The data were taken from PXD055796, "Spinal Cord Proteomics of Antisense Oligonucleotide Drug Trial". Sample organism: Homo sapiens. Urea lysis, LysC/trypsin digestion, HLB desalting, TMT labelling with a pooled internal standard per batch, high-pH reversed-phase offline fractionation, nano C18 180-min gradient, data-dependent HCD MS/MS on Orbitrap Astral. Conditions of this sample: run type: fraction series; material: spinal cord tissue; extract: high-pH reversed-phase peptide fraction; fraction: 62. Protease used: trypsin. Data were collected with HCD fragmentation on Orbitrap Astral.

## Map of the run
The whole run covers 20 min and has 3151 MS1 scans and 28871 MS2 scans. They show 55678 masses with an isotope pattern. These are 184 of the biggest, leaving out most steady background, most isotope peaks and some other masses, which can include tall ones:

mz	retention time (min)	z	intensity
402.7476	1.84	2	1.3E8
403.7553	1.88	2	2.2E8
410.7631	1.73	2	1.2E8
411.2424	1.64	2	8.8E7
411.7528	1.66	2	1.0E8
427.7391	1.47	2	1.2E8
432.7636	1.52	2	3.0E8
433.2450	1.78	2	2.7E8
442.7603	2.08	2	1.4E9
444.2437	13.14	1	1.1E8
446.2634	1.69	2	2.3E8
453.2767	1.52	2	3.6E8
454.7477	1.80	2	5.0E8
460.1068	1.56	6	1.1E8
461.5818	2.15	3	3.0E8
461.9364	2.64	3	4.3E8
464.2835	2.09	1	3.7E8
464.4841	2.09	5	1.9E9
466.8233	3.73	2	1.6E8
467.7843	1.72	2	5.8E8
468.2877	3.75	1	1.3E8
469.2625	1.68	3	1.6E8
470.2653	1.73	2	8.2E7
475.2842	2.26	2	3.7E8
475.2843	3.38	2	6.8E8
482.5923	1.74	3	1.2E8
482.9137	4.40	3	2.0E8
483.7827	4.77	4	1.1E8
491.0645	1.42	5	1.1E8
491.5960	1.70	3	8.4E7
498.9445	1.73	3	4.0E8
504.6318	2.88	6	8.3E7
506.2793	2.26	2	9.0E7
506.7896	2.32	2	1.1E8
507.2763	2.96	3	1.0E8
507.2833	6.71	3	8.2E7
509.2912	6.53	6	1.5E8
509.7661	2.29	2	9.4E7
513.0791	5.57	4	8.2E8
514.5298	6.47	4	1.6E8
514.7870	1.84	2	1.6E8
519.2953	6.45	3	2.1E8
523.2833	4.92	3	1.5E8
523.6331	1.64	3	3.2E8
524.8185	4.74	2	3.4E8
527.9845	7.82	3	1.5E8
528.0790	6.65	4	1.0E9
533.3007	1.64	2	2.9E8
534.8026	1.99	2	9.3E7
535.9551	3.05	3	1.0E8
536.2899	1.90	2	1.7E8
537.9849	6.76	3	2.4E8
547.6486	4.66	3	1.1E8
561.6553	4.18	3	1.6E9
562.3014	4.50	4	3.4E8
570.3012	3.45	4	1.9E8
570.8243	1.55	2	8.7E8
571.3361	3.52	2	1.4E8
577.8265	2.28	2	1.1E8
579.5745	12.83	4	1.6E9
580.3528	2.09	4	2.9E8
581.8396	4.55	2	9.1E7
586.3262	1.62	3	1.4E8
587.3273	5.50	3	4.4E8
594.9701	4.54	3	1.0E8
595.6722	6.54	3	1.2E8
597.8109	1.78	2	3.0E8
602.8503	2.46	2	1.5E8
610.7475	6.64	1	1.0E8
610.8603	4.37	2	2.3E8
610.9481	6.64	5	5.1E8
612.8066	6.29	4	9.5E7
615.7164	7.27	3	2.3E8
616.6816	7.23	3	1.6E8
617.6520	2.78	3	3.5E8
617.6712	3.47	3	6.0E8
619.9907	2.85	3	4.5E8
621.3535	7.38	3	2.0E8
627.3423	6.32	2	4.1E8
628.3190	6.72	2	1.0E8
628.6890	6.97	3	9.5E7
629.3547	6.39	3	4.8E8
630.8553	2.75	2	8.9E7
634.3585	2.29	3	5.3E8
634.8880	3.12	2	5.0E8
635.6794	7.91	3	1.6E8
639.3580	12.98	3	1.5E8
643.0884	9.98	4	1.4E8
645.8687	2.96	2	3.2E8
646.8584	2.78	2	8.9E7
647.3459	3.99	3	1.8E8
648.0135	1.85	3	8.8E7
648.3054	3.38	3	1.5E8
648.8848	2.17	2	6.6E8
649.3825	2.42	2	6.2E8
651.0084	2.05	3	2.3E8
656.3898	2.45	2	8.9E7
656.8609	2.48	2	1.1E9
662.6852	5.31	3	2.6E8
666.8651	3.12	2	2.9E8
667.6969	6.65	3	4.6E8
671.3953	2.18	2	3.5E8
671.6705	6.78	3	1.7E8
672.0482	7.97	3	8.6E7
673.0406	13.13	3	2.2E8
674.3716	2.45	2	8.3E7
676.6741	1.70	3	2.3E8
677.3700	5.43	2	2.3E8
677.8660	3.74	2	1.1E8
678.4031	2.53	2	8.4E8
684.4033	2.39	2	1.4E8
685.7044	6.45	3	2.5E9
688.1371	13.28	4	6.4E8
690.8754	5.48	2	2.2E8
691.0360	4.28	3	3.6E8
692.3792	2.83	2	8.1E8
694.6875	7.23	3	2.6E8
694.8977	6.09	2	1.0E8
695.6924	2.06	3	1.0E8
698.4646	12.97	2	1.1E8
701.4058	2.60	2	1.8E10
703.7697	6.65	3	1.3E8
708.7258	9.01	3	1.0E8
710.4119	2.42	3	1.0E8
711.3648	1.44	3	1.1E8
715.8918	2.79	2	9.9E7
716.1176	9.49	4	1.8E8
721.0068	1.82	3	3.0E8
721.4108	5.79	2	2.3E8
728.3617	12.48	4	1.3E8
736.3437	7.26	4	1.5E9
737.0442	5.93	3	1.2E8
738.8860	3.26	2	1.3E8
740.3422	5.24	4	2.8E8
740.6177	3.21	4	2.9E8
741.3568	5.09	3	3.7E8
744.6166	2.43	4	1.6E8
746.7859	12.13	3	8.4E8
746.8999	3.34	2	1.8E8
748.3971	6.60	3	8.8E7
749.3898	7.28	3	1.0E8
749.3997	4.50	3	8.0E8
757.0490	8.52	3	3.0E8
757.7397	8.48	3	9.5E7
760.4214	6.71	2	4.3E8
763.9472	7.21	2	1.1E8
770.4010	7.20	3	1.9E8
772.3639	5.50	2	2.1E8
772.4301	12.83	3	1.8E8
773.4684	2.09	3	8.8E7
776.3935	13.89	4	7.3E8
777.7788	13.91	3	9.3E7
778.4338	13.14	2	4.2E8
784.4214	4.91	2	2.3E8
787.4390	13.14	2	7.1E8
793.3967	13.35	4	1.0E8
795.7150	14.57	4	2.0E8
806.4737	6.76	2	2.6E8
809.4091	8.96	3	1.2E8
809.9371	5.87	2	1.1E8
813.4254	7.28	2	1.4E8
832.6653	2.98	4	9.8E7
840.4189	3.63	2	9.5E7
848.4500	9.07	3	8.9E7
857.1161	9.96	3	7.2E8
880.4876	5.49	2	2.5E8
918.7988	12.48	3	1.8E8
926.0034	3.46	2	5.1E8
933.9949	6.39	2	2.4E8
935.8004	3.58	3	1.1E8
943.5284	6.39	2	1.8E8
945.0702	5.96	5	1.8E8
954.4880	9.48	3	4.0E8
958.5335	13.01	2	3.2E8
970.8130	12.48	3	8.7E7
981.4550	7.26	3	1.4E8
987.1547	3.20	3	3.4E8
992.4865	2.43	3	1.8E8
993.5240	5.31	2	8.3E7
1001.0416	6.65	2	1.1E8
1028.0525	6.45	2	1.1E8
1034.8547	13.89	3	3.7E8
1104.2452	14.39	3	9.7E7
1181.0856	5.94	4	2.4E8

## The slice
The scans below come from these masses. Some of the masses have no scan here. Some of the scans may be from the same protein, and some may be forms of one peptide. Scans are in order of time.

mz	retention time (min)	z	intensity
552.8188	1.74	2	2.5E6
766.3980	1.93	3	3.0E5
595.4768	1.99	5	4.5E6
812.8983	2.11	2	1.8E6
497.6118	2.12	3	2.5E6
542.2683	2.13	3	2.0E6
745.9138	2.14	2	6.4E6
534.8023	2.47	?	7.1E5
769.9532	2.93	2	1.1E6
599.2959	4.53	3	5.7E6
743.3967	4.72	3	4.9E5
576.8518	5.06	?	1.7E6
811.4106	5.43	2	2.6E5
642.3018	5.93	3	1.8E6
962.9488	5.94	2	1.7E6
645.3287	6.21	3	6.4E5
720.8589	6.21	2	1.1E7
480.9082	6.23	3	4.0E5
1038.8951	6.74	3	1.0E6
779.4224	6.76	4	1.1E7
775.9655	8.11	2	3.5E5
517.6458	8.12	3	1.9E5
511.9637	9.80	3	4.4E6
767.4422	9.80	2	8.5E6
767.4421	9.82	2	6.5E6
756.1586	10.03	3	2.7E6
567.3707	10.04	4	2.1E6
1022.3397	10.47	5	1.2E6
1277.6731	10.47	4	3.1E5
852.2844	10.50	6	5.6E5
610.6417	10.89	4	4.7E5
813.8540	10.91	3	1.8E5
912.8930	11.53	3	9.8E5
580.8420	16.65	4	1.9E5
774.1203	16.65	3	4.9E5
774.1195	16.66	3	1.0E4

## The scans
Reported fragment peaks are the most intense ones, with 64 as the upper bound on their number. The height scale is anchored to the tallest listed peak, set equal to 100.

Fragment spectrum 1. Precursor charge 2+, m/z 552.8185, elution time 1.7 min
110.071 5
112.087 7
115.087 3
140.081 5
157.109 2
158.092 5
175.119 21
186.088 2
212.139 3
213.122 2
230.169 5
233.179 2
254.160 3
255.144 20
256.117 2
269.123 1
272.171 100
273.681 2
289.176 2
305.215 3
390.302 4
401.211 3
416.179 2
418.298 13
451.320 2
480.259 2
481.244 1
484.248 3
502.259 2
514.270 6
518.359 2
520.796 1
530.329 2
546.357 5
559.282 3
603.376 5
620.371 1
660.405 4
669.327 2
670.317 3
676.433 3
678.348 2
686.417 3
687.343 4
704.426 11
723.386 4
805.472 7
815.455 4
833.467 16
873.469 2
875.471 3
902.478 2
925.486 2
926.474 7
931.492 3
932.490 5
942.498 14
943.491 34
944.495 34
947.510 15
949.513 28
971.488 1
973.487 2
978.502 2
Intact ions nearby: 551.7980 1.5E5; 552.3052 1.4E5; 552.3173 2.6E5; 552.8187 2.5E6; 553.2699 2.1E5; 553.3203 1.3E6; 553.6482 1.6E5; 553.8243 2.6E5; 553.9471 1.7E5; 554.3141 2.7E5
ID: [TMTpro]-LQGTEPR, probability 0.99
Assigned peaks:
| m/z | ion |
|---|---|
| 272.171 | y2 |
| 175.119 | y1 |
| 255.144 | y2-NH3 |
| 833.467 | b5 |
| 418.298 | b1 |
| 704.426 | b4 |
| 805.472 | a5 |
| 112.087 | imm. R-NH3 |
| 603.376 | b3 |
| 158.092 | y1-NH3 |
| 546.357 | b2 |
| 687.343 | y6 |
| 390.302 | a1 |
| 815.455 | b5-H2O |
| 305.215 | tag ion |
| 401.211 | y3 |
| 670.317 | y6-NH3 |
| 559.282 | y5 |
| 484.248 | y4-H2O |
| 254.160 | y2-H2O |
| 676.433 | a4 |
| 686.417 | b4-H2O |
| 502.259 | y4 |
| 186.088 | internal QG |
| 157.109 | y1-H2O |
| 518.359 | a2 |
| 416.179 | internal QGTE |
| 669.327 | y6-H2O |

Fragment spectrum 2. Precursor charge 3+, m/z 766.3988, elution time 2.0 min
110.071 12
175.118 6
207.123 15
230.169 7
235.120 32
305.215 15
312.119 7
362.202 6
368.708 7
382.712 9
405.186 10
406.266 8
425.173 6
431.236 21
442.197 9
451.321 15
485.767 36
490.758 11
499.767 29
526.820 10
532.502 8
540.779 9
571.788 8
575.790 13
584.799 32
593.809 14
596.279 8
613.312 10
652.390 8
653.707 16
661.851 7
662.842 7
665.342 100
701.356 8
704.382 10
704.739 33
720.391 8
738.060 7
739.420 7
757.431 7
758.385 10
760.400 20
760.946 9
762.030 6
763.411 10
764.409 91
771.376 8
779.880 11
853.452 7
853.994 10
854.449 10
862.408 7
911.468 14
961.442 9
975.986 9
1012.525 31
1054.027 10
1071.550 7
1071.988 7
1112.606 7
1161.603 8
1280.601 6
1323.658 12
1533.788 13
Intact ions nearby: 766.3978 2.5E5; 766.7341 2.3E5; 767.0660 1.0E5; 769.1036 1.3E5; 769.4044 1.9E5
ID: [TMTpro]-STGDVPHTSVTGDSGSGK[TMTpro], probability 0.99
Assigned peaks:
| m/z | ion |
|---|---|
| 665.342 | b4 |
| 764.409 | b5 |
| 584.799 | b9-H2O(2+) |
| 235.120 | internal PH |
| 1012.525 | y8 |
| 499.767 | b7(2+) |
| 760.400 | precursor-H2O(3+) |
| 451.321 | y1 |
| 305.215 | tag ion |
| 207.123 | internal PH-CO |
| 593.809 | b9(2+) |
| 911.468 | y7 |
| 1533.788 | y13 |
| 110.071 | imm. H |
| 490.758 | b7-H2O(2+) |
| 779.880 | b13(2+) |
| 854.449 | y6 |
| 758.385 | y13-H2O(2+) |
| 652.390 | y4 |
| 739.420 | y5 |

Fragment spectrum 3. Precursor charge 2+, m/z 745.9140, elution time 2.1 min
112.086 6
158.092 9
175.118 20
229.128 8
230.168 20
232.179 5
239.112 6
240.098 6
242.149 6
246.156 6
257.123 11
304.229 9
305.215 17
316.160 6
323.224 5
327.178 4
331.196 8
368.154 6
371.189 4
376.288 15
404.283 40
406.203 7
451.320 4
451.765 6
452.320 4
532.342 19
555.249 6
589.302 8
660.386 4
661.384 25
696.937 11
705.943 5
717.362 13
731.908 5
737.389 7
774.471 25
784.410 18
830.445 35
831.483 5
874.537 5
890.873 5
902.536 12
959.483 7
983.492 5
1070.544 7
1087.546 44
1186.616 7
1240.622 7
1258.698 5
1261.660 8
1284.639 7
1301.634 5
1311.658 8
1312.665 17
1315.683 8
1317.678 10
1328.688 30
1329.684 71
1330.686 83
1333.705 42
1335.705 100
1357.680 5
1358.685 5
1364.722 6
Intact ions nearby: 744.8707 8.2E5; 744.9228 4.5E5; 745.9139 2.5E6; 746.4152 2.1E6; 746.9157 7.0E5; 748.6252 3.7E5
ID: [TMTpro]-VQELQQQSAR, probability 0.99
Assigned peaks:
| m/z | ion |
|---|---|
| 1087.546 | y9 |
| 404.283 | b1 |
| 830.445 | y7 |
| 661.384 | b3 |
| 774.471 | b4 |
| 175.118 | y1 |
| 532.342 | b2 |
| 305.215 | tag ion |
| 376.288 | a1 |
| 717.362 | y6 |
| 902.536 | b5 |
| 158.092 | y1-NH3 |
| 229.128 | y2-NH3 |
| 589.302 | y5 |
| 959.483 | y8 |
| 737.389 | precursor-NH3(2+) |
| 112.086 | imm. R-NH3 |
| 246.156 | y2 |
| 316.160 | y3-NH3 |
| 371.189 | internal QEL |

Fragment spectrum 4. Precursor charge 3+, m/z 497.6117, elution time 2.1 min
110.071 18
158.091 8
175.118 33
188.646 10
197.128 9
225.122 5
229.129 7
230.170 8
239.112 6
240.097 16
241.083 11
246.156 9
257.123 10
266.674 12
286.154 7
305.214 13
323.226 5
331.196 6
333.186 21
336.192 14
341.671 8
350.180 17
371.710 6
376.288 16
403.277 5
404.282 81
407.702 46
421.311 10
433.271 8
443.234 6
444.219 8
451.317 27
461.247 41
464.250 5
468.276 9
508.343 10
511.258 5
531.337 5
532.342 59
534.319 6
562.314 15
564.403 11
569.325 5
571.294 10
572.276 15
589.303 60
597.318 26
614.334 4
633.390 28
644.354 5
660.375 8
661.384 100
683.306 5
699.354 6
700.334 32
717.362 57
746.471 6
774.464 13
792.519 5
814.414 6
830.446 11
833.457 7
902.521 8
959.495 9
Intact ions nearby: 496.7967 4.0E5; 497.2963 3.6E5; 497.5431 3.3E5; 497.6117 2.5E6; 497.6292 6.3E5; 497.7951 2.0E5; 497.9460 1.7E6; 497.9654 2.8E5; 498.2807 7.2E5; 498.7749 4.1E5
Same neutral mass as scan 3, in a different charge state and at about the same time. Shared peaks include that scan's b4, b5, y1, y2, y5, y6, y7 and y8.
ID: [TMTpro]-VQELQQQSAR, probability 0.99
Assigned peaks:
| m/z | ion |
|---|---|
| 661.384 | b3 |
| 404.282 | b1 |
| 589.303 | y5 |
| 532.342 | b2 |
| 717.362 | y6 |
| 461.247 | y4 |
| 175.118 | y1 |
| 700.334 | y6-NH3 |
| 633.390 | a3 |
| 333.186 | y3 |
| 350.180 | y6-H2O(2+) |
| 376.288 | a1 |
| 572.276 | y5-NH3 |
| 774.464 | b4 |
| 305.214 | tag ion |
| 830.446 | y7 |
| 257.123 | internal QQ |
| 571.294 | y5-H2O |
| 246.156 | y2 |
| 959.495 | y8 |
| 902.521 | b5 |
| 444.219 | y4-NH3 |
| 158.091 | y1-NH3 |
| 229.129 | y2-NH3 |
| 286.154 | y5-H2O(2+) |
| 699.354 | y6-H2O |
| 746.471 | a4 |
| 443.234 | y4-H2O |
| 644.354 | b3-NH3 |

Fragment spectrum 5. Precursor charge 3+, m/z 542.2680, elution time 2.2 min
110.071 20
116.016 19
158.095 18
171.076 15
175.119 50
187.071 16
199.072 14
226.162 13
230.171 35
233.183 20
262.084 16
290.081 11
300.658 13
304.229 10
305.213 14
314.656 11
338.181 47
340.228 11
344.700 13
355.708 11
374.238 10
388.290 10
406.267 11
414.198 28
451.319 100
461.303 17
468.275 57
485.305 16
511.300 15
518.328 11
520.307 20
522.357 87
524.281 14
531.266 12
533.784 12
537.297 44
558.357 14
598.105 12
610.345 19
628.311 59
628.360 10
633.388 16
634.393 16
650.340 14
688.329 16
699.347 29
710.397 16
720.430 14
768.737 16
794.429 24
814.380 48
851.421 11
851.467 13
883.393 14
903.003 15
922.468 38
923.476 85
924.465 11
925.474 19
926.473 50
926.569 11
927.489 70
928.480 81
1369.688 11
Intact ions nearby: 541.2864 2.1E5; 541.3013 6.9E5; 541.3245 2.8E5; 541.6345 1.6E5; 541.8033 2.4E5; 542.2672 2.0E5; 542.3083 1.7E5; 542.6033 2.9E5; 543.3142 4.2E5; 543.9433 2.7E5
ID: [TMTpro]-YC[Carbamidomethyl]ADC[Carbamidomethyl]EAK[TMTpro], probability 0.99
Assigned peaks:
| m/z | ion |
|---|---|
| 451.319 | y1 |
| 522.357 | y2 |
| 628.311 | b2 |
| 468.275 | b1 |
| 926.473 | y5 |
| 814.380 | b4 |
| 699.347 | b3 |
| 633.388 | y3-H2O |
| 305.213 | tag ion |
| 226.162 | y1(2+) |

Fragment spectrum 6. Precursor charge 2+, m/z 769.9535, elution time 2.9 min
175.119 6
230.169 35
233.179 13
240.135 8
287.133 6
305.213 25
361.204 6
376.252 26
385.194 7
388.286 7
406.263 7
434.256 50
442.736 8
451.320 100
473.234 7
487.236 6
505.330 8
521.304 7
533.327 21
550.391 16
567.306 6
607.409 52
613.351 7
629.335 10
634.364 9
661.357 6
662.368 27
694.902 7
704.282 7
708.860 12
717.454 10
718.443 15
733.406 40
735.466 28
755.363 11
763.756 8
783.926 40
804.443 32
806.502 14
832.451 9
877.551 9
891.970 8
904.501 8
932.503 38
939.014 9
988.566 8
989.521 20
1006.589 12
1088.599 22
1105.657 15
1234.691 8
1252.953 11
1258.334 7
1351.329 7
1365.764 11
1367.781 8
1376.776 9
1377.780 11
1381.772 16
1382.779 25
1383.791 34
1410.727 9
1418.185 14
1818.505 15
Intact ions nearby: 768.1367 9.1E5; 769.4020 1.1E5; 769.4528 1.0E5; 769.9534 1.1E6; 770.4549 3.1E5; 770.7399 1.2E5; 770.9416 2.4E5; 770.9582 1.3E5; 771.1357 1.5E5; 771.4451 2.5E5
ID: [TMTpro]-EVEAAQGVK[TMTpro], probability 0.99
Assigned peaks:
| m/z | ion |
|---|---|
| 451.320 | y1 |
| 607.409 | y3 |
| 434.256 | b1 |
| 733.406 | b4 |
| 932.503 | b6 |
| 804.443 | b5 |
| 735.466 | y4 |
| 662.368 | b3 |
| 305.213 | tag ion |
| 1088.599 | b8 |
| 533.327 | b2 |
| 989.521 | b7 |
| 550.391 | y2 |
| 1105.657 | y8 |
| 718.443 | y4-NH3 |
| 806.502 | y5 |
| 1006.589 | y7 |
| 717.454 | y4-H2O |
| 634.364 | a3 |
| 877.551 | y6 |
| 904.501 | a6 |
| 505.330 | a2 |
| 988.566 | y7-H2O |
| 406.263 | a1 |

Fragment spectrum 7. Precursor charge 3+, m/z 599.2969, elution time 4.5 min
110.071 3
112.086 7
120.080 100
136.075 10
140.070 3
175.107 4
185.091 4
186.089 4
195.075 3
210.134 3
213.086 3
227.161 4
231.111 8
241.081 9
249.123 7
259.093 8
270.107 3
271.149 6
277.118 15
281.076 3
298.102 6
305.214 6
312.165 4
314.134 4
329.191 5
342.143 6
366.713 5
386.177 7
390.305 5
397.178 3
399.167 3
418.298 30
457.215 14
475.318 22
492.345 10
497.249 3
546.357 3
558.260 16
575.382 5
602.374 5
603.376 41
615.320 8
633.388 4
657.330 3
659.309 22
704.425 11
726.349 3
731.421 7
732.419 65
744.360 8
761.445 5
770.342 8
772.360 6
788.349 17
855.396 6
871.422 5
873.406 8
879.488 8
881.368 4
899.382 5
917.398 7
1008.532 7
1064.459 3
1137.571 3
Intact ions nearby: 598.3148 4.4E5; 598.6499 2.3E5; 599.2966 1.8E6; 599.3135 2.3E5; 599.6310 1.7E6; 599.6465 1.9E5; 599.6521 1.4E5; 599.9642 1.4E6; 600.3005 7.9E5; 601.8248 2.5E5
ID: [TMTpro]-LGQEFEETTAD[Dehydrated]NR, probability 0.75; else something else, probability 0.25
Assigned peaks:
| m/z | ion |
|---|---|
| 120.080 | imm. F |
| 732.419 | b4 |
| 603.376 | b3 |
| 418.298 | b1 |
| 659.309 | y6 |
| 475.318 | b2 |
| 788.349 | y7 |
| 558.260 | y5 |
| 277.118 | internal EF |
| 457.215 | y4 |
| 704.425 | a4 |
| 241.081 | internal EE-H2O |
| 770.342 | y7-H2O |
| 879.488 | b5 |
| 259.093 | internal EE |
| 249.123 | internal EF-CO |
| 917.398 | y8 |
| 112.086 | imm. R-NH3 |
| 386.177 | y3 |
| 1008.532 | b6 |
| 305.214 | tag ion |
| 271.149 | y2-H2O |
| 390.305 | a1 |
| 575.382 | a3 |
| 899.382 | y8-H2O |
| 186.089 | internal GQ |
| 1064.459 | y9 |
| 1137.571 | b7 |
| 270.107 | internal TAD[Dehydrated] |

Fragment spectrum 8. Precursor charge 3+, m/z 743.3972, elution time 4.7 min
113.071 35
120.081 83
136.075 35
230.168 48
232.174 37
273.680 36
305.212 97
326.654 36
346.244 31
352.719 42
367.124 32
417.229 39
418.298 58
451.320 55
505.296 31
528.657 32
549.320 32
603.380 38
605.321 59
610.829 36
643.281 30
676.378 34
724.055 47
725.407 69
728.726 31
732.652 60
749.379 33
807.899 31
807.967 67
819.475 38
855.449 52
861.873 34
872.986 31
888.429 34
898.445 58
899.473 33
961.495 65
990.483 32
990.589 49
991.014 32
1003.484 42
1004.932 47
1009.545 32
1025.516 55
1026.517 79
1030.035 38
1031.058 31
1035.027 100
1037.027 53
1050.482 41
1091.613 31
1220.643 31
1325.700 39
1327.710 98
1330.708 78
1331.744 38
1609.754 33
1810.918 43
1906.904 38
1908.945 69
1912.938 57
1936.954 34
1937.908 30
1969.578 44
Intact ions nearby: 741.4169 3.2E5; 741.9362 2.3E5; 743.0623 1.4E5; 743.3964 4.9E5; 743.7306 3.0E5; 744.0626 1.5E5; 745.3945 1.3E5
ID: [TMTpro]-LGQEFEET[Dehydrated]TADNRK[TMTpro], probability 0.10; else [TMTpro]-LGQEFEETT[Dehydrated]ADNRK[TMTpro], probability 0.10; else [TMTpro]-LGQEFEETTAD[Dehydrated]NRK[TMTpro], probability 0.05; else something else, probability 0.75
Positional isomers that this scan does not fully resolve.
Assigned peaks (first sequence):
| m/z | ion |
|---|---|
| 305.212 | tag ion |
| 120.081 | imm. F |
| 418.298 | b1 |
| 451.320 | y1 |
| 1810.918 | y13 |
| 352.719 | y3-NH3(2+) |
| 603.380 | b3 |
| 819.475 | y4-NH3 |
| 610.829 | y8(2+) |
| 1220.643 | y8 |
| 1091.613 | y7 |

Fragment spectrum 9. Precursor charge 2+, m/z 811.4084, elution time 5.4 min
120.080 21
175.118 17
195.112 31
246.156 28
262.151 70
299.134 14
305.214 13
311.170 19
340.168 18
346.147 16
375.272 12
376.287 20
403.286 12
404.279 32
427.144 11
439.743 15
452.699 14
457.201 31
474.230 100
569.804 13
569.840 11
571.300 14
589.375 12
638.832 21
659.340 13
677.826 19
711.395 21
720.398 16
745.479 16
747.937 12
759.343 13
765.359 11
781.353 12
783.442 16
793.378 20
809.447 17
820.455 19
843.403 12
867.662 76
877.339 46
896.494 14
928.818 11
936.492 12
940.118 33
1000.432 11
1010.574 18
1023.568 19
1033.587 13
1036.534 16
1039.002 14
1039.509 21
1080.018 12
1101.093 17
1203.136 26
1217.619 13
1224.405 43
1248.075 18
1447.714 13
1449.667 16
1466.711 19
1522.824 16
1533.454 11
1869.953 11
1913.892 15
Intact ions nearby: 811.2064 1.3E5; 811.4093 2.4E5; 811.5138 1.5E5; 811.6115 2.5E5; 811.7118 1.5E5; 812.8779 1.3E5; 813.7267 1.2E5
ID: [TMTpro]-VLLDC[Carbamidomethyl]GADPDSR, probability 0.99
Assigned peaks:
| m/z | ion |
|---|---|
| 474.230 | y4 |
| 262.151 | y2 |
| 877.339 | y8 |
| 404.279 | b1 |
| 457.201 | y4-NH3 |
| 376.287 | a1 |
| 175.118 | y1 |
| 745.479 | b4 |
| 1447.714 | b11 |
| 305.214 | tag ion |
| 1033.587 | b7 |

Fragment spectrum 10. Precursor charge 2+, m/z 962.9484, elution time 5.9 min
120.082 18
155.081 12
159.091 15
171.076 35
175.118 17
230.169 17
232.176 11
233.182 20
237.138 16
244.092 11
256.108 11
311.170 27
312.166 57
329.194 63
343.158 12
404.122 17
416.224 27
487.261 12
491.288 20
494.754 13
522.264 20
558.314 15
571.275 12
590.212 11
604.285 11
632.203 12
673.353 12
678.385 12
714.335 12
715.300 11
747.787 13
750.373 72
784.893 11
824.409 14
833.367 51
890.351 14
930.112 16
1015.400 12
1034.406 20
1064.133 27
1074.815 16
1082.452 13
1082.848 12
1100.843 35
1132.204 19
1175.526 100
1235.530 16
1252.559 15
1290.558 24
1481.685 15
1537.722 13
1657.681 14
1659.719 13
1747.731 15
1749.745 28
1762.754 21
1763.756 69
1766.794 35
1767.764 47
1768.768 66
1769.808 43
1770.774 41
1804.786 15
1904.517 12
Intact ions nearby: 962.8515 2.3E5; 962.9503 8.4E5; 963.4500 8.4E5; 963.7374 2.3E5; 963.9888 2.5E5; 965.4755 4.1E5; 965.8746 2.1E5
ID: [TMTpro]-GC[Carbamidomethyl]IDVNEC[Carbamidomethyl]WASPGR, probability 0.99
Assigned peaks:
| m/z | ion |
|---|---|
| 1175.526 | y10 |
| 750.373 | b4 |
| 329.194 | y3 |
| 312.166 | y3-NH3 |
| 833.367 | y7 |
| 416.224 | y4 |
| 1290.558 | y11 |
| 522.264 | b2 |
| 404.122 | internal NEC[Carbamidomethyl] |
| 175.118 | y1 |
| 1235.530 | b8-NH3 |
| 1252.559 | b8 |
| 159.091 | imm. W |
| 487.261 | y5 |
| 343.158 | internal VNE |
| 673.353 | y6 |

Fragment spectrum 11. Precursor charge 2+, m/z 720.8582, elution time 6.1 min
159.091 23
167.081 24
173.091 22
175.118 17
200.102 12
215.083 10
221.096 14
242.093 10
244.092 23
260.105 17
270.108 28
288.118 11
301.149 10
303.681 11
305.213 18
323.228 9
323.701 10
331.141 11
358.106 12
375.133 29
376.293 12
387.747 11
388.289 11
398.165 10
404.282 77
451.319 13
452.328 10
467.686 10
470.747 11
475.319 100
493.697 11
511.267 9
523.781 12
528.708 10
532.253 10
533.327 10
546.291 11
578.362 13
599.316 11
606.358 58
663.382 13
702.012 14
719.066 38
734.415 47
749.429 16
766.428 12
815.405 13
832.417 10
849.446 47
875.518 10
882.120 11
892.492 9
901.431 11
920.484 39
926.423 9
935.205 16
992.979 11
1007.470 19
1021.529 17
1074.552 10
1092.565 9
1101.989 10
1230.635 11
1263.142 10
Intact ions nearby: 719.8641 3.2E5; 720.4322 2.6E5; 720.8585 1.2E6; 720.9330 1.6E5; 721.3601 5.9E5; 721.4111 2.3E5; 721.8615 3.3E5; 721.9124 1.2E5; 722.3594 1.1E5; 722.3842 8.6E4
ID: [TMTpro]-VAMQDATAQMA, probability 0.99
Assigned peaks:
| m/z | ion |
|---|---|
| 475.319 | b2 |
| 404.282 | b1 |
| 606.358 | b3 |
| 734.415 | b4 |
| 849.446 | b5 |
| 920.484 | b6 |
| 375.133 | internal MQD |
| 270.108 | internal DAT-H2O |
| 305.213 | tag ion |
| 1021.529 | b7 |
| 221.096 | y2 |
| 578.362 | a3 |
| 288.118 | internal DAT |
| 331.141 | y3-H2O |
| 832.417 | b5-NH3 |
| 301.149 | internal TAQ |
| 1074.552 | b8-H2O |
| 1092.565 | b8 |

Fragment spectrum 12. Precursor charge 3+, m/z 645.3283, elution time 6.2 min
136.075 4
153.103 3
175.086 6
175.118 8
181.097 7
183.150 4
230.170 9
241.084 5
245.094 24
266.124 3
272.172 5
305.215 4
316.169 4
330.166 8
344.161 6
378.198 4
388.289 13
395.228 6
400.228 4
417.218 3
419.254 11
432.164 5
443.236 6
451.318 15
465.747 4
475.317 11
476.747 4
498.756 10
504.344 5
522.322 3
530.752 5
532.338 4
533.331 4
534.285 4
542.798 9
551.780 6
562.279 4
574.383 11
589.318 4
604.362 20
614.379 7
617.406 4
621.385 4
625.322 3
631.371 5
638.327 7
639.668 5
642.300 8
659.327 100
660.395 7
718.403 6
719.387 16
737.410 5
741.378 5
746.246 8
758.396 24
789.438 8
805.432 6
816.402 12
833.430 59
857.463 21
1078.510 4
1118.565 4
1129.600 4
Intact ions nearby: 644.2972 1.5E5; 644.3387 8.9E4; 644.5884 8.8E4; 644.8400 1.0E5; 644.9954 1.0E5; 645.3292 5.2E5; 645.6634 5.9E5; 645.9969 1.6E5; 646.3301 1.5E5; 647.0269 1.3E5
ID: [TMTpro]-GIEDNPM[Oxidation]VVPLC[Carbamidomethyl]NR, probability 0.99
Assigned peaks:
| m/z | ion |
|---|---|
| 659.327 | y5 |
| 833.430 | b5 |
| 245.094 | internal PM[Oxidation] |
| 758.396 | y6 |
| 857.463 | y7 |
| 604.362 | b3 |
| 719.387 | b4 |
| 816.402 | b5-NH3 |
| 475.317 | b2 |
| 642.300 | y5-NH3 |
| 175.118 | y1 |
| 330.166 | y5(2+) |
| 344.161 | internal PM[Oxidation]V |
| 805.432 | a5 |
| 432.164 | y3-NH3 |
| 562.279 | y4 |
| 305.215 | tag ion |

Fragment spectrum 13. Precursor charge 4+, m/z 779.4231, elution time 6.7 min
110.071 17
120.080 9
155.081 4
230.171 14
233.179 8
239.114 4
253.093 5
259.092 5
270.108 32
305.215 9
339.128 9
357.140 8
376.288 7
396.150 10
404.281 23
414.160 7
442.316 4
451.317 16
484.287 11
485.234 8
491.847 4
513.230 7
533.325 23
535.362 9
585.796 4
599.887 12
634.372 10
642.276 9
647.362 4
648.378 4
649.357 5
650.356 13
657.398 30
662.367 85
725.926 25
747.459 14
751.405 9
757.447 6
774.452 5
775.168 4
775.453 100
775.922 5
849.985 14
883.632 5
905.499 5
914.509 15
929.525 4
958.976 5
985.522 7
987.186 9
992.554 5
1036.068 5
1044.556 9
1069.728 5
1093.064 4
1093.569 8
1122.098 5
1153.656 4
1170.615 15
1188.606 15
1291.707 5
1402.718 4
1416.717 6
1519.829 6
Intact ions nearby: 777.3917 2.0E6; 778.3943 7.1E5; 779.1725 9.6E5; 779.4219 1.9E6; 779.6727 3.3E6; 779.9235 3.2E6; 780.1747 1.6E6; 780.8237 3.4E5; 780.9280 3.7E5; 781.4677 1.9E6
ID: [TMTpro]-VEELPGDSGVEFTHDESVK[TMTpro]K[TMTpro], probability 0.99
Assigned peaks:
| m/z | ion |
|---|---|
| 775.453 | b4 |
| 662.367 | b3 |
| 270.108 | internal PGD |
| 657.398 | y6(2+) |
| 725.926 | y7(2+) |
| 404.281 | b1 |
| 533.325 | b2 |
| 110.071 | imm. H |
| 451.317 | y1 |
| 1170.615 | y16(2+) |
| 1188.606 | b9 |
| 914.509 | y10(2+) |
| 747.459 | a4 |
| 849.985 | y9(2+) |
| 599.887 | y5(2+) |
| 484.287 | y7(3+) |
| 634.372 | a3 |
| 305.215 | tag ion |
| 120.080 | imm. F |
| 535.362 | y4(2+) |
| 1044.556 | b7 |
| 1093.569 | y14(2+) |
| 357.140 | internal PGDS |
| 513.230 | internal PGDSGV |
| 376.288 | a1 |
| 414.160 | internal PGDSG |
| 1416.717 | b11 |
| 757.447 | b4-H2O |
| 883.632 | y2 |
| 992.554 | y12(2+) |
| 958.976 | b15(2+) |
| 1036.068 | y13(2+) |
| 259.092 | internal EE |
| 1069.728 | y4 |
| 1122.098 | y15(2+) |
| 253.093 | internal HD |
| 905.499 | y10-H2O(2+) |
| 929.525 | b6 |
| 239.114 | internal TH |
| 775.168 | precursor-NH3(4+) |
| 442.316 | y2(2+) |
| 491.847 | y3(2+) |
| 155.081 | internal PG |

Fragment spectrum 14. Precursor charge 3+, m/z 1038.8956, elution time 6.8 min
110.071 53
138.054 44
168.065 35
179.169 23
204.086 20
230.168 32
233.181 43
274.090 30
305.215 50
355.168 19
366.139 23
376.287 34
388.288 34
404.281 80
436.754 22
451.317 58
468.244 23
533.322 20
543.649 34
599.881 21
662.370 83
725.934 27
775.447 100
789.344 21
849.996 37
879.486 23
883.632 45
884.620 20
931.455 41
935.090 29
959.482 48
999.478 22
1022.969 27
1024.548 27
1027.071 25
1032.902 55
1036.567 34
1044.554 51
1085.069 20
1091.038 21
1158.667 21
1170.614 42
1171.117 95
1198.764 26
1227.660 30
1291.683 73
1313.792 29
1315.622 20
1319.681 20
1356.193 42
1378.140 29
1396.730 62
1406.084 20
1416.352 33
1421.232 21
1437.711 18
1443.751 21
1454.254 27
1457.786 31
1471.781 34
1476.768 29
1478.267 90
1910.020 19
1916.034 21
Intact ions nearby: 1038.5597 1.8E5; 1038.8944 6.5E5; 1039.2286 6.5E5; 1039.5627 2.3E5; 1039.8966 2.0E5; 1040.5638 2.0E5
The same neutral mass as scan 13, at another charge and at about the same time. The peaks in common include that scan's b4, b7, y1, y2, y5(2+), y7(2+), y9(2+) and y16(2+).
ID: [TMTpro]-VEELPGDSGVEFTHDESVK[TMTpro]K[TMTpro], probability 0.99
Assigned peaks:
| m/z | ion |
|---|---|
| 775.447 | b4 |
| 1171.117 | y16(2+) 13C |
| 662.370 | b3 |
| 404.281 | b1 |
| 1291.683 | y18(2+) |
| 451.317 | y1 |
| 1032.902 | precursor-H2O(3+) |
| 110.071 | imm. H |
| 1044.554 | b7 |
| 305.215 | tag ion |
| 883.632 | y2 |
| 1356.193 | y19(2+) |
| 1170.614 | y16(2+) |
| 849.996 | y9(2+) |
| 376.287 | a1 |
| 1313.792 | y6 |
| 725.934 | y7(2+) |
| 1198.764 | y5 |
| 1027.071 | y13-H2O(2+) |
| 599.881 | y5(2+) |
| 533.322 | b2 |
| 1085.069 | y14-NH3(2+) |
| 1910.020 | y11-NH3 |

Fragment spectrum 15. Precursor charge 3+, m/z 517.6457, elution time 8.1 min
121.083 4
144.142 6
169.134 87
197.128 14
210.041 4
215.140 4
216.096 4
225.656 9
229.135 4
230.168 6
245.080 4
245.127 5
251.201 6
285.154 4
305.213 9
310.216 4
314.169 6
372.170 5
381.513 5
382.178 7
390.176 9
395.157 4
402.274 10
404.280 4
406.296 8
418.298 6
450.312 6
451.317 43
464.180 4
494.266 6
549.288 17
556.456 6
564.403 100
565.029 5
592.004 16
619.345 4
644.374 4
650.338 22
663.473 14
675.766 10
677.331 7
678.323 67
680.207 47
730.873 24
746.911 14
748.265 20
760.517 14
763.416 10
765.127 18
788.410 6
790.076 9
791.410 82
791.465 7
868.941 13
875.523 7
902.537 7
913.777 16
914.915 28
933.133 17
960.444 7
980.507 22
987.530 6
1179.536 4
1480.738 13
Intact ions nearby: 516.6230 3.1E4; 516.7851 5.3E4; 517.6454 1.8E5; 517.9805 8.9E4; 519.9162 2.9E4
ID: [TMTpro]-EDEIPVLK[TMTpro], probability 0.99
Assigned peaks:
| m/z | ion |
|---|---|
| 564.403 | y2 |
| 791.410 | b4 |
| 678.323 | b3 |
| 451.317 | y1 |
| 650.338 | a3 |
| 549.288 | b2 |
| 663.473 | y3 |
| 760.517 | y4 |
| 763.416 | a4 |
| 305.213 | tag ion |
| 987.530 | b6 |

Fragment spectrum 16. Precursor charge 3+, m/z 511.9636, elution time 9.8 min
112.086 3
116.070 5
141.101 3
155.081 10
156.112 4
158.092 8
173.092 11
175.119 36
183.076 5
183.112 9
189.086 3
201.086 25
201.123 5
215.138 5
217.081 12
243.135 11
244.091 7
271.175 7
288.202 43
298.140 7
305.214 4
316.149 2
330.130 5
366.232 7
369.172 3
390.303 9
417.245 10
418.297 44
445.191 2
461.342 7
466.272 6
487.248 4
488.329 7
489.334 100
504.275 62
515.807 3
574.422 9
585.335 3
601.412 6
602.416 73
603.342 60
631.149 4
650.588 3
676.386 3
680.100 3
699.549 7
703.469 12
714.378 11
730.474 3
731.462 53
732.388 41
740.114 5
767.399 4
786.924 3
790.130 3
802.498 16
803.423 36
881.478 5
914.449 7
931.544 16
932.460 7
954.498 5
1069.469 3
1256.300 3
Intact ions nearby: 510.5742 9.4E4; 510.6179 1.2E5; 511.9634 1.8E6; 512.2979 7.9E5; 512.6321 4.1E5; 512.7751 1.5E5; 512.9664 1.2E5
ID: [TMTpro]-LALEAEVSELR, probability 0.99
Assigned peaks:
| m/z | ion |
|---|---|
| 489.334 | b2 |
| 602.416 | b3 |
| 504.275 | y4 |
| 603.342 | y5 |
| 731.462 | b4 |
| 418.297 | b1 |
| 288.202 | y2 |
| 732.388 | y6 |
| 175.119 | y1 |
| 803.423 | y7 |
| 201.086 | internal EA |
| 931.544 | b6 |
| 802.498 | b5 |
| 703.469 | a4 |
| 217.081 | internal SE |
| 243.135 | internal LE |
| 714.378 | y6-H2O |
| 173.092 | internal EA-CO |
| 417.245 | y3 |
| 390.303 | a1 |
| 574.422 | a3 |
| 158.092 | y1-NH3 |
| 271.175 | y2-NH3 |
| 914.449 | y8-H2O |
| 932.460 | y8 |
| 461.342 | a2 |
| 298.140 | internal EVS-H2O |
| 330.130 | internal EAE |
| 183.076 | internal EA-H2O |
| 215.138 | internal LE-CO |
| 305.214 | tag ion |
| 487.248 | y4-NH3 |
| 585.335 | y5-H2O |
| 112.086 | imm. R-NH3 |
| 189.086 | internal SE-CO |
| 316.149 | internal EVS |
| 445.191 | internal EVSE |

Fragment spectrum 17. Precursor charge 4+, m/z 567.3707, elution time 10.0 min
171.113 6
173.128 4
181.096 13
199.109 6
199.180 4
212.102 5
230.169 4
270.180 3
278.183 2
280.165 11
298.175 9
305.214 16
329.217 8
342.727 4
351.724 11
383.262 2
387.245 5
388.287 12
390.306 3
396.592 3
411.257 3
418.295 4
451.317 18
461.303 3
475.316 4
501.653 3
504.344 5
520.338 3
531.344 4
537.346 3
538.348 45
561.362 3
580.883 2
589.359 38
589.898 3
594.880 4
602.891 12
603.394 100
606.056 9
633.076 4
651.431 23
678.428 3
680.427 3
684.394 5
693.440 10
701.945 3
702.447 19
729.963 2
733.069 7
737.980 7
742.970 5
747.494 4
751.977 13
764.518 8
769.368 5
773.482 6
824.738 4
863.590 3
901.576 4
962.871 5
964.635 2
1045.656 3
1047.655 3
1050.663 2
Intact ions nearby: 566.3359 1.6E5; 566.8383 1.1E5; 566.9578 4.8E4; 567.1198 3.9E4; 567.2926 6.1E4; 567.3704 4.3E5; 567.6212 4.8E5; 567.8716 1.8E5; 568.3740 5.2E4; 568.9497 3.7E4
ID: [TMTpro]-LGNLAK[TMTpro]PTVIISK[TMTpro], probability 0.99
Assigned peaks:
| m/z | ion |
|---|---|
| 603.394 | b6(2+) |
| 538.348 | y2 |
| 589.359 | b3 |
| 651.431 | y3 |
| 702.447 | b4 |
| 451.317 | y1 |
| 305.214 | tag ion |
| 751.977 | b9(2+) |
| 181.096 | internal PT-H2O |
| 280.165 | internal PTV-H2O |
| 693.440 | b8-H2O(2+) |
| 298.175 | internal PTV |
| 764.518 | y4 |
| 171.113 | internal PT-CO |
| 773.482 | b5 |
| 199.109 | internal PT |
| 504.344 | internal AK[TMTpro] |
| 742.970 | b9-H2O(2+) |
| 531.344 | y7(2+) |
| 418.295 | b1 |
| 747.494 | y8(2+) |
| 475.316 | b2 |
| 594.880 | b6-NH3(2+) |
| 863.590 | y5 |
| 411.257 | internal PTVI |
| 561.362 | a3 |
| 520.338 | y2-H2O |
| 390.306 | a1 |
| 964.635 | y6 |

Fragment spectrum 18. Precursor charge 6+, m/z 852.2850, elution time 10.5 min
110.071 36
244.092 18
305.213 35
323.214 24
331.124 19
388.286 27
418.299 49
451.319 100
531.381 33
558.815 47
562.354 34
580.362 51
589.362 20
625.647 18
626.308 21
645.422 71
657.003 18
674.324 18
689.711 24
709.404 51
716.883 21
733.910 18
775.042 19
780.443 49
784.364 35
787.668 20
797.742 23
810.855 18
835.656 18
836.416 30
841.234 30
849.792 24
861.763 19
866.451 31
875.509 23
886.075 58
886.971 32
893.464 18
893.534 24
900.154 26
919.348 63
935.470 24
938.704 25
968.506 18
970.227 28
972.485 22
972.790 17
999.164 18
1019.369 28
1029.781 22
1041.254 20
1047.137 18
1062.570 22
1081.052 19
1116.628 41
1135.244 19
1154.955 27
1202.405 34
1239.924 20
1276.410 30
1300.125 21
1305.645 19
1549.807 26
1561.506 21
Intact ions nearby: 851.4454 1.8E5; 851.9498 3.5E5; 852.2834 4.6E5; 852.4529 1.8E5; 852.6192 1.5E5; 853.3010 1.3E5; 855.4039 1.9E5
ID: [TMTpro]-IINLDNESQTTSSSNNEK[TMTpro]PGEQEK[TMTpro]EEDIAVLAEEK[TMTpro] picked at isotope +3, probability 0.85; else something else, probability 0.15
Assigned peaks:
| m/z | ion |
|---|---|
| 451.319 | y1 |
| 645.422 | b3 |
| 709.404 | y3 |
| 580.362 | y2 |
| 780.443 | y4 |
| 418.299 | b1 |
| 1116.628 | b7 |
| 305.213 | tag ion |
| 562.354 | y2-H2O |
| 531.381 | b2 |
| 893.534 | y5 |
| 875.509 | y5-H2O |
| 331.124 | internal NES |

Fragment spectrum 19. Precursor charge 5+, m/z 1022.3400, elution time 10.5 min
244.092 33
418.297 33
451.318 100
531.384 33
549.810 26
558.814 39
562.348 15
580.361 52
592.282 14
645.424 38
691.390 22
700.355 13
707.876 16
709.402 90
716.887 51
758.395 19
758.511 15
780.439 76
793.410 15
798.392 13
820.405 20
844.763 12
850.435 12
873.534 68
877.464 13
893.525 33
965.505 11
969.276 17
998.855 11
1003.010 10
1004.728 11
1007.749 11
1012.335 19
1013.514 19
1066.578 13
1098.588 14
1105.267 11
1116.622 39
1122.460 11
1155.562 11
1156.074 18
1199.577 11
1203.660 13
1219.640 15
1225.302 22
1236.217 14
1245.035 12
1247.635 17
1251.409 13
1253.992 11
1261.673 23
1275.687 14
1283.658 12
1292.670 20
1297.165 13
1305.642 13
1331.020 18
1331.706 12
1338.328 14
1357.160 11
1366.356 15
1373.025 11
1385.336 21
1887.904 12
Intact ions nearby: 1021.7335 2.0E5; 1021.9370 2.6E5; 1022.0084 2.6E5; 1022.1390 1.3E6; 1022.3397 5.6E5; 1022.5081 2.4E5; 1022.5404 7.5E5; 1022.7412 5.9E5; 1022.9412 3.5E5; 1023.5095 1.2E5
ID: [TMTpro]-IINLDNESQTTSSSNNEK[TMTpro]PGEQEK[TMTpro]EEDIAVLAEEK[TMTpro] picked at isotope +2, probability 0.90
Assigned peaks:
| m/z | ion |
|---|---|
| 451.318 | y1 |
| 709.402 | y3 |
| 780.439 | y4 |
| 873.534 | b5 |
| 580.361 | y2 |
| 1116.622 | b7 |
| 645.424 | b3 |
| 531.384 | b2 |
| 418.297 | b1 |
| 244.092 | internal NE |
| 893.525 | y5 |
| 1261.673 | y17(2+) |
| 1225.302 | y25(3+) |
| 691.390 | y3-H2O |
| 1292.670 | b18(2+) |
| 758.511 | b4 |
| 562.348 | y2-H2O |
| 1066.578 | y20(3+) |
| 1203.660 | b8 |
| 1331.706 | b9 |
| 1283.658 | b18-H2O(2+) |

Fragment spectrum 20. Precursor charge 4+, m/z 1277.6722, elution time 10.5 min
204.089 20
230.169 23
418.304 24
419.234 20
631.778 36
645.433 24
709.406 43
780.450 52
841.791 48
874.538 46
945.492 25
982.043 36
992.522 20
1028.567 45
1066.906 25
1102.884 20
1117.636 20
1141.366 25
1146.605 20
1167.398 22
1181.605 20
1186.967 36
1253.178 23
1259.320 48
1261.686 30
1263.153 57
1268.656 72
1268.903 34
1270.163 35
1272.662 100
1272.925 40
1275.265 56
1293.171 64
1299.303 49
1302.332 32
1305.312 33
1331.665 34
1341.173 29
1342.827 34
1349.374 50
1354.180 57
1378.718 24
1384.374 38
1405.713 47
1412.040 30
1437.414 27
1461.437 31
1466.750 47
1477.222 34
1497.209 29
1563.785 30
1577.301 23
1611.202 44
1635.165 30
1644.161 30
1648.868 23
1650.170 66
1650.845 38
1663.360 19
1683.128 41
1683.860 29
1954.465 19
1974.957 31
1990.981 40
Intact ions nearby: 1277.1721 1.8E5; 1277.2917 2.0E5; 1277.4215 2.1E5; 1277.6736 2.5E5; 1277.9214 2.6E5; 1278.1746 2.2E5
ID: [TMTpro]-IINLDNESQTTSSSNNEK[TMTpro]PGEQEK[TMTpro]EEDIAVLAEEK[TMTpro] picked at isotope +2, probability 0.35; else [TMTpro]-LNNHLEAAIHEAM[Oxidation]SELDK[TMTpro]MSGTVHQIPQGDRQMRPPK[TMTpro], probability 0.15; else [TMTpro]-IINLDN[Deamidated]ESQTTSSSNNEK[TMTpro]PGEQEK[TMTpro]EEDIAVLAEEK[TMTpro] picked at isotope +1, probability 0.05; else [TMTpro]-IIN[Deamidated]LDNESQTTSSSNNEK[TMTpro]PGEQEK[TMTpro]EEDIAVLAEEK[TMTpro] picked at isotope +1, probability 0.05; else something else, probability 0.40
Assigned peaks (first sequence):
| m/z | ion |
|---|---|
| 1272.662 | precursor-H2O(4+) |
| 780.450 | y4 |
| 1028.567 | y19(3+) |
| 709.406 | y3 |
| 1272.925 | precursor-NH3(4+) |
| 1261.686 | y17(2+) |
| 1341.173 | b19(2+) |
| 418.304 | b1 |
| 645.433 | b3 |
| 1253.178 | y17-NH3(2+) |

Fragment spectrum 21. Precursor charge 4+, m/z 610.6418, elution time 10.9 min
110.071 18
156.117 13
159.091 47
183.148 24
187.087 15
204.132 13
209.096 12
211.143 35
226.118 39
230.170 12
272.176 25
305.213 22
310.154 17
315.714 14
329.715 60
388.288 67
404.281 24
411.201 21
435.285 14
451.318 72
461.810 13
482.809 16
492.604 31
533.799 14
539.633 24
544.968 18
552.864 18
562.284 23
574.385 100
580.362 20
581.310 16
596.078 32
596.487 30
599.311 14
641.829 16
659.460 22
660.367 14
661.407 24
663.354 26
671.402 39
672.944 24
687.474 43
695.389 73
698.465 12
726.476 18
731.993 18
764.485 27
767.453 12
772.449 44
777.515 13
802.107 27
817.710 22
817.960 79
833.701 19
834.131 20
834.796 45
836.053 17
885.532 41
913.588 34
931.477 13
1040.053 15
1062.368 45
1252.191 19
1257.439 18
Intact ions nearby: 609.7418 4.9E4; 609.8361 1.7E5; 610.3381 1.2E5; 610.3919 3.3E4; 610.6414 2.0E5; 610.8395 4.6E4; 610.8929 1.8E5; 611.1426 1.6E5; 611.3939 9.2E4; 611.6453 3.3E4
ID: [TMTpro]-VLGIPQK[TMTpro]PIITGYK[TMTpro], probability 0.99
Assigned peaks:
| m/z | ion |
|---|---|
| 574.385 | b3 |
| 451.318 | y1 |
| 772.449 | y4 |
| 687.474 | b4 |
| 885.532 | y5 |
| 671.402 | y3 |
| 913.588 | b12(2+) |
| 764.485 | y8(2+) |
| 404.281 | b1 |
| 672.944 | b7(2+) |
| 305.213 | tag ion |

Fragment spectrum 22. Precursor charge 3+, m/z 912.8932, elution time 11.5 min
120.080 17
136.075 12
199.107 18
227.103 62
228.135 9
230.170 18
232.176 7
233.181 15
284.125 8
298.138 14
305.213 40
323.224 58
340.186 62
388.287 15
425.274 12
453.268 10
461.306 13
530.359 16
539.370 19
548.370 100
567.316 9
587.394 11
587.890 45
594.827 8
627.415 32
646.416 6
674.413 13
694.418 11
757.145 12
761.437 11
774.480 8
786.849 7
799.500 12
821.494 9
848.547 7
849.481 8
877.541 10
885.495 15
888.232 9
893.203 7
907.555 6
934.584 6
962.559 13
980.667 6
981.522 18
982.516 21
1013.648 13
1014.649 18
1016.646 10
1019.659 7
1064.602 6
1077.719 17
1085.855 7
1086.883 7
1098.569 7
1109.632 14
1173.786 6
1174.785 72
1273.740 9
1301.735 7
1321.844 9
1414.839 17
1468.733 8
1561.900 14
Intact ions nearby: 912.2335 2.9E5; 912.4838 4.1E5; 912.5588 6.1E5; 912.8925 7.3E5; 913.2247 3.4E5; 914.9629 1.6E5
ID: [TMTpro]-GRLGSFHELLLEPPK[TMTpro]K[TMTpro] picked at isotope +3, probability 0.45; else something else, probability 0.55
Assigned peaks:
| m/z | ion |
|---|---|
| 305.213 | tag ion |
| 539.370 | y4(2+) |
| 1077.719 | y4 |
| 120.080 | imm. F |
| 1414.839 | b10 |
| 453.268 | b6-NH3(2+) |
| 1273.740 | a9 |
| 594.827 | b8(2+) |
| 1301.735 | b9 |
| 980.667 | y3 |

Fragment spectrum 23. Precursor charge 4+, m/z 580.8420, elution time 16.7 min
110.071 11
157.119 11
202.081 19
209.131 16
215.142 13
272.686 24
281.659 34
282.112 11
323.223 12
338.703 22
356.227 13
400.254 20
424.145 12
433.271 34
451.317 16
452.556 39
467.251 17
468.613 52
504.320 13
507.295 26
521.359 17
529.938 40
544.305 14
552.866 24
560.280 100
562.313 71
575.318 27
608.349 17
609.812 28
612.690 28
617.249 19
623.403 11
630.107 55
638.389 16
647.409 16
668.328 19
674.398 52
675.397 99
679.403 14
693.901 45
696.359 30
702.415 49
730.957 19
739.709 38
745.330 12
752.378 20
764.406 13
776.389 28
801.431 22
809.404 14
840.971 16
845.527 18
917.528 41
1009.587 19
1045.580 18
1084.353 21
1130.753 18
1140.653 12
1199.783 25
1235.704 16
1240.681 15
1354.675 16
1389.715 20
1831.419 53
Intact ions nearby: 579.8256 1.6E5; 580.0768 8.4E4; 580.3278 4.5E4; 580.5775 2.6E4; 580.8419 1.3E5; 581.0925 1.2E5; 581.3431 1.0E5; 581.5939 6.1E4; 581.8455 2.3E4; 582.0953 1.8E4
ID: [TMTpro]-QEIIEQLLSNIFHK[TMTpro], probability 0.90
Assigned peaks:
| m/z | ion |
|---|---|
| 675.397 | b3 |
| 562.313 | b2 |
| 468.613 | y9(3+) |
| 702.415 | y9(2+) |
| 693.901 | y9-NH3(2+) |
| 917.528 | b5 |
| 433.271 | b1 |
| 1045.580 | b6 |
| 451.317 | y1 |
| 638.389 | y8(2+) |
| 544.305 | b2-H2O |
| 1140.653 | b7-H2O |
| 110.071 | imm. H |

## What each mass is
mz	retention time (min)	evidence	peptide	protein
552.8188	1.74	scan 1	[TMTpro]-LQGTEPR	KLC4
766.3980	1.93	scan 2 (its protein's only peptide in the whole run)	[TMTpro]-STGDVPHTSVTGDSGSGK[TMTpro]	USP8 (rests on one peptide)
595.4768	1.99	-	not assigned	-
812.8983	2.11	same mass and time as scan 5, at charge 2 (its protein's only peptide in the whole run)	[TMTpro]-YC[Carbamidomethyl]ADC[Carbamidomethyl]EAK[TMTpro]	SMAP1 (rests on one peptide)
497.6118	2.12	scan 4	[TMTpro]-VQELQQQSAR	MYH14
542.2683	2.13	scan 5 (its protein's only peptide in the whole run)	[TMTpro]-YC[Carbamidomethyl]ADC[Carbamidomethyl]EAK[TMTpro]	SMAP1 (rests on one peptide)
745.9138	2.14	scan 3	[TMTpro]-VQELQQQSAR	MYH14
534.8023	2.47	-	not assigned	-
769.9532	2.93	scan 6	[TMTpro]-EVEAAQGVK[TMTpro]	EIF5B
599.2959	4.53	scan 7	[TMTpro]-LGQEFEETTAD[Dehydrated]NR (uncertain)	PMP2, if the peptide is right
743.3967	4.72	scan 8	[TMTpro]-LGQEFEET[Dehydrated]TADNRK[TMTpro] (only a guess)	PMP2, if the peptide is right
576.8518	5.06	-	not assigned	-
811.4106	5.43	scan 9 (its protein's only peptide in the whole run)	[TMTpro]-VLLDC[Carbamidomethyl]GADPDSR	FEM1A (rests on one peptide)
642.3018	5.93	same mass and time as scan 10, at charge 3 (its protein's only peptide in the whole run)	[TMTpro]-GC[Carbamidomethyl]IDVNEC[Carbamidomethyl]WASPGR	FBLN2 (rests on one peptide)
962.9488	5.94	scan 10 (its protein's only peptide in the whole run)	[TMTpro]-GC[Carbamidomethyl]IDVNEC[Carbamidomethyl]WASPGR	FBLN2 (rests on one peptide)
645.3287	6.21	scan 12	[TMTpro]-GIEDNPM[Oxidation]VVPLC[Carbamidomethyl]NR	VARS1
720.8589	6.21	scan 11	[TMTpro]-VAMQDATAQMA	ACO2
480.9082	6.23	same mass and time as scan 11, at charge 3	[TMTpro]-VAMQDATAQMA	ACO2
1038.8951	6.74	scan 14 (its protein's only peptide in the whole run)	[TMTpro]-VEELPGDSGVEFTHDESVK[TMTpro]K[TMTpro]	FBXO2 (rests on one peptide)
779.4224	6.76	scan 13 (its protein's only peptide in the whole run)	[TMTpro]-VEELPGDSGVEFTHDESVK[TMTpro]K[TMTpro]	FBXO2 (rests on one peptide)
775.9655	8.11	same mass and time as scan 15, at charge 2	[TMTpro]-EDEIPVLK[TMTpro]	EIF5B
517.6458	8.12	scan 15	[TMTpro]-EDEIPVLK[TMTpro]	EIF5B
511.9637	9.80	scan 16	[TMTpro]-LALEAEVSELR	MYH14
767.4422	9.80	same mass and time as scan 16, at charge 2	[TMTpro]-LALEAEVSELR	MYH14
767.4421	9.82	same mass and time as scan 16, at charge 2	[TMTpro]-LALEAEVSELR	MYH14
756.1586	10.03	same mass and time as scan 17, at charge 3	[TMTpro]-LGNLAK[TMTpro]PTVIISK[TMTpro]	PMP2
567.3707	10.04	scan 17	[TMTpro]-LGNLAK[TMTpro]PTVIISK[TMTpro]	PMP2
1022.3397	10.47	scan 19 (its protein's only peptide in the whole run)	[TMTpro]-IINLDNESQTTSSSNNEK[TMTpro]PGEQEK[TMTpro]EEDIAVLAEEK[TMTpro] picked at isotope +2	WDR48 (rests on one peptide)
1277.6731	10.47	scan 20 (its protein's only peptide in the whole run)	[TMTpro]-IINLDNESQTTSSSNNEK[TMTpro]PGEQEK[TMTpro]EEDIAVLAEEK[TMTpro] picked at isotope +2 (only a guess)	WDR48, if the peptide is right (rests on one peptide)
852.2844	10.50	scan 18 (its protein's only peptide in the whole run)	[TMTpro]-IINLDNESQTTSSSNNEK[TMTpro]PGEQEK[TMTpro]EEDIAVLAEEK[TMTpro] picked at isotope +3	WDR48 (rests on one peptide)
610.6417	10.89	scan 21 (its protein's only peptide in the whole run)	[TMTpro]-VLGIPQK[TMTpro]PIITGYK[TMTpro]	CADM3 (rests on one peptide)
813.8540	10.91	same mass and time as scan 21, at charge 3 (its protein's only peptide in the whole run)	[TMTpro]-VLGIPQK[TMTpro]PIITGYK[TMTpro]	CADM3 (rests on one peptide)
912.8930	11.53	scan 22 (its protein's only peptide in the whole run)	[TMTpro]-GRLGSFHELLLEPPK[TMTpro]K[TMTpro] picked at isotope +3 (only a guess)	PPP6R3, if the peptide is right (rests on one peptide)
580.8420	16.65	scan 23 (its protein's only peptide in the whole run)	[TMTpro]-QEIIEQLLSNIFHK[TMTpro]	PPP6R3 (rests on one peptide)
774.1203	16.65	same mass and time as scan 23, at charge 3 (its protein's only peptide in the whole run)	[TMTpro]-QEIIEQLLSNIFHK[TMTpro]	PPP6R3 (rests on one peptide)
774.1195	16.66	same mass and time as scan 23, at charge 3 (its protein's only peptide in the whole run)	[TMTpro]-QEIIEQLLSNIFHK[TMTpro]	PPP6R3 (rests on one peptide)

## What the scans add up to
- Scans 3, 4 and 16: 2 peptides of Myosin-14 (MYH14, Q7Z406). These scans cover residues 881-890 and 1244-1254 of its 1995 residues.
- Scans 6 and 15: 2 peptides of Eukaryotic translation initiation factor 5B (EIF5B, O60841). These scans cover residues 924-932 and 953-960 of its 1220 residues.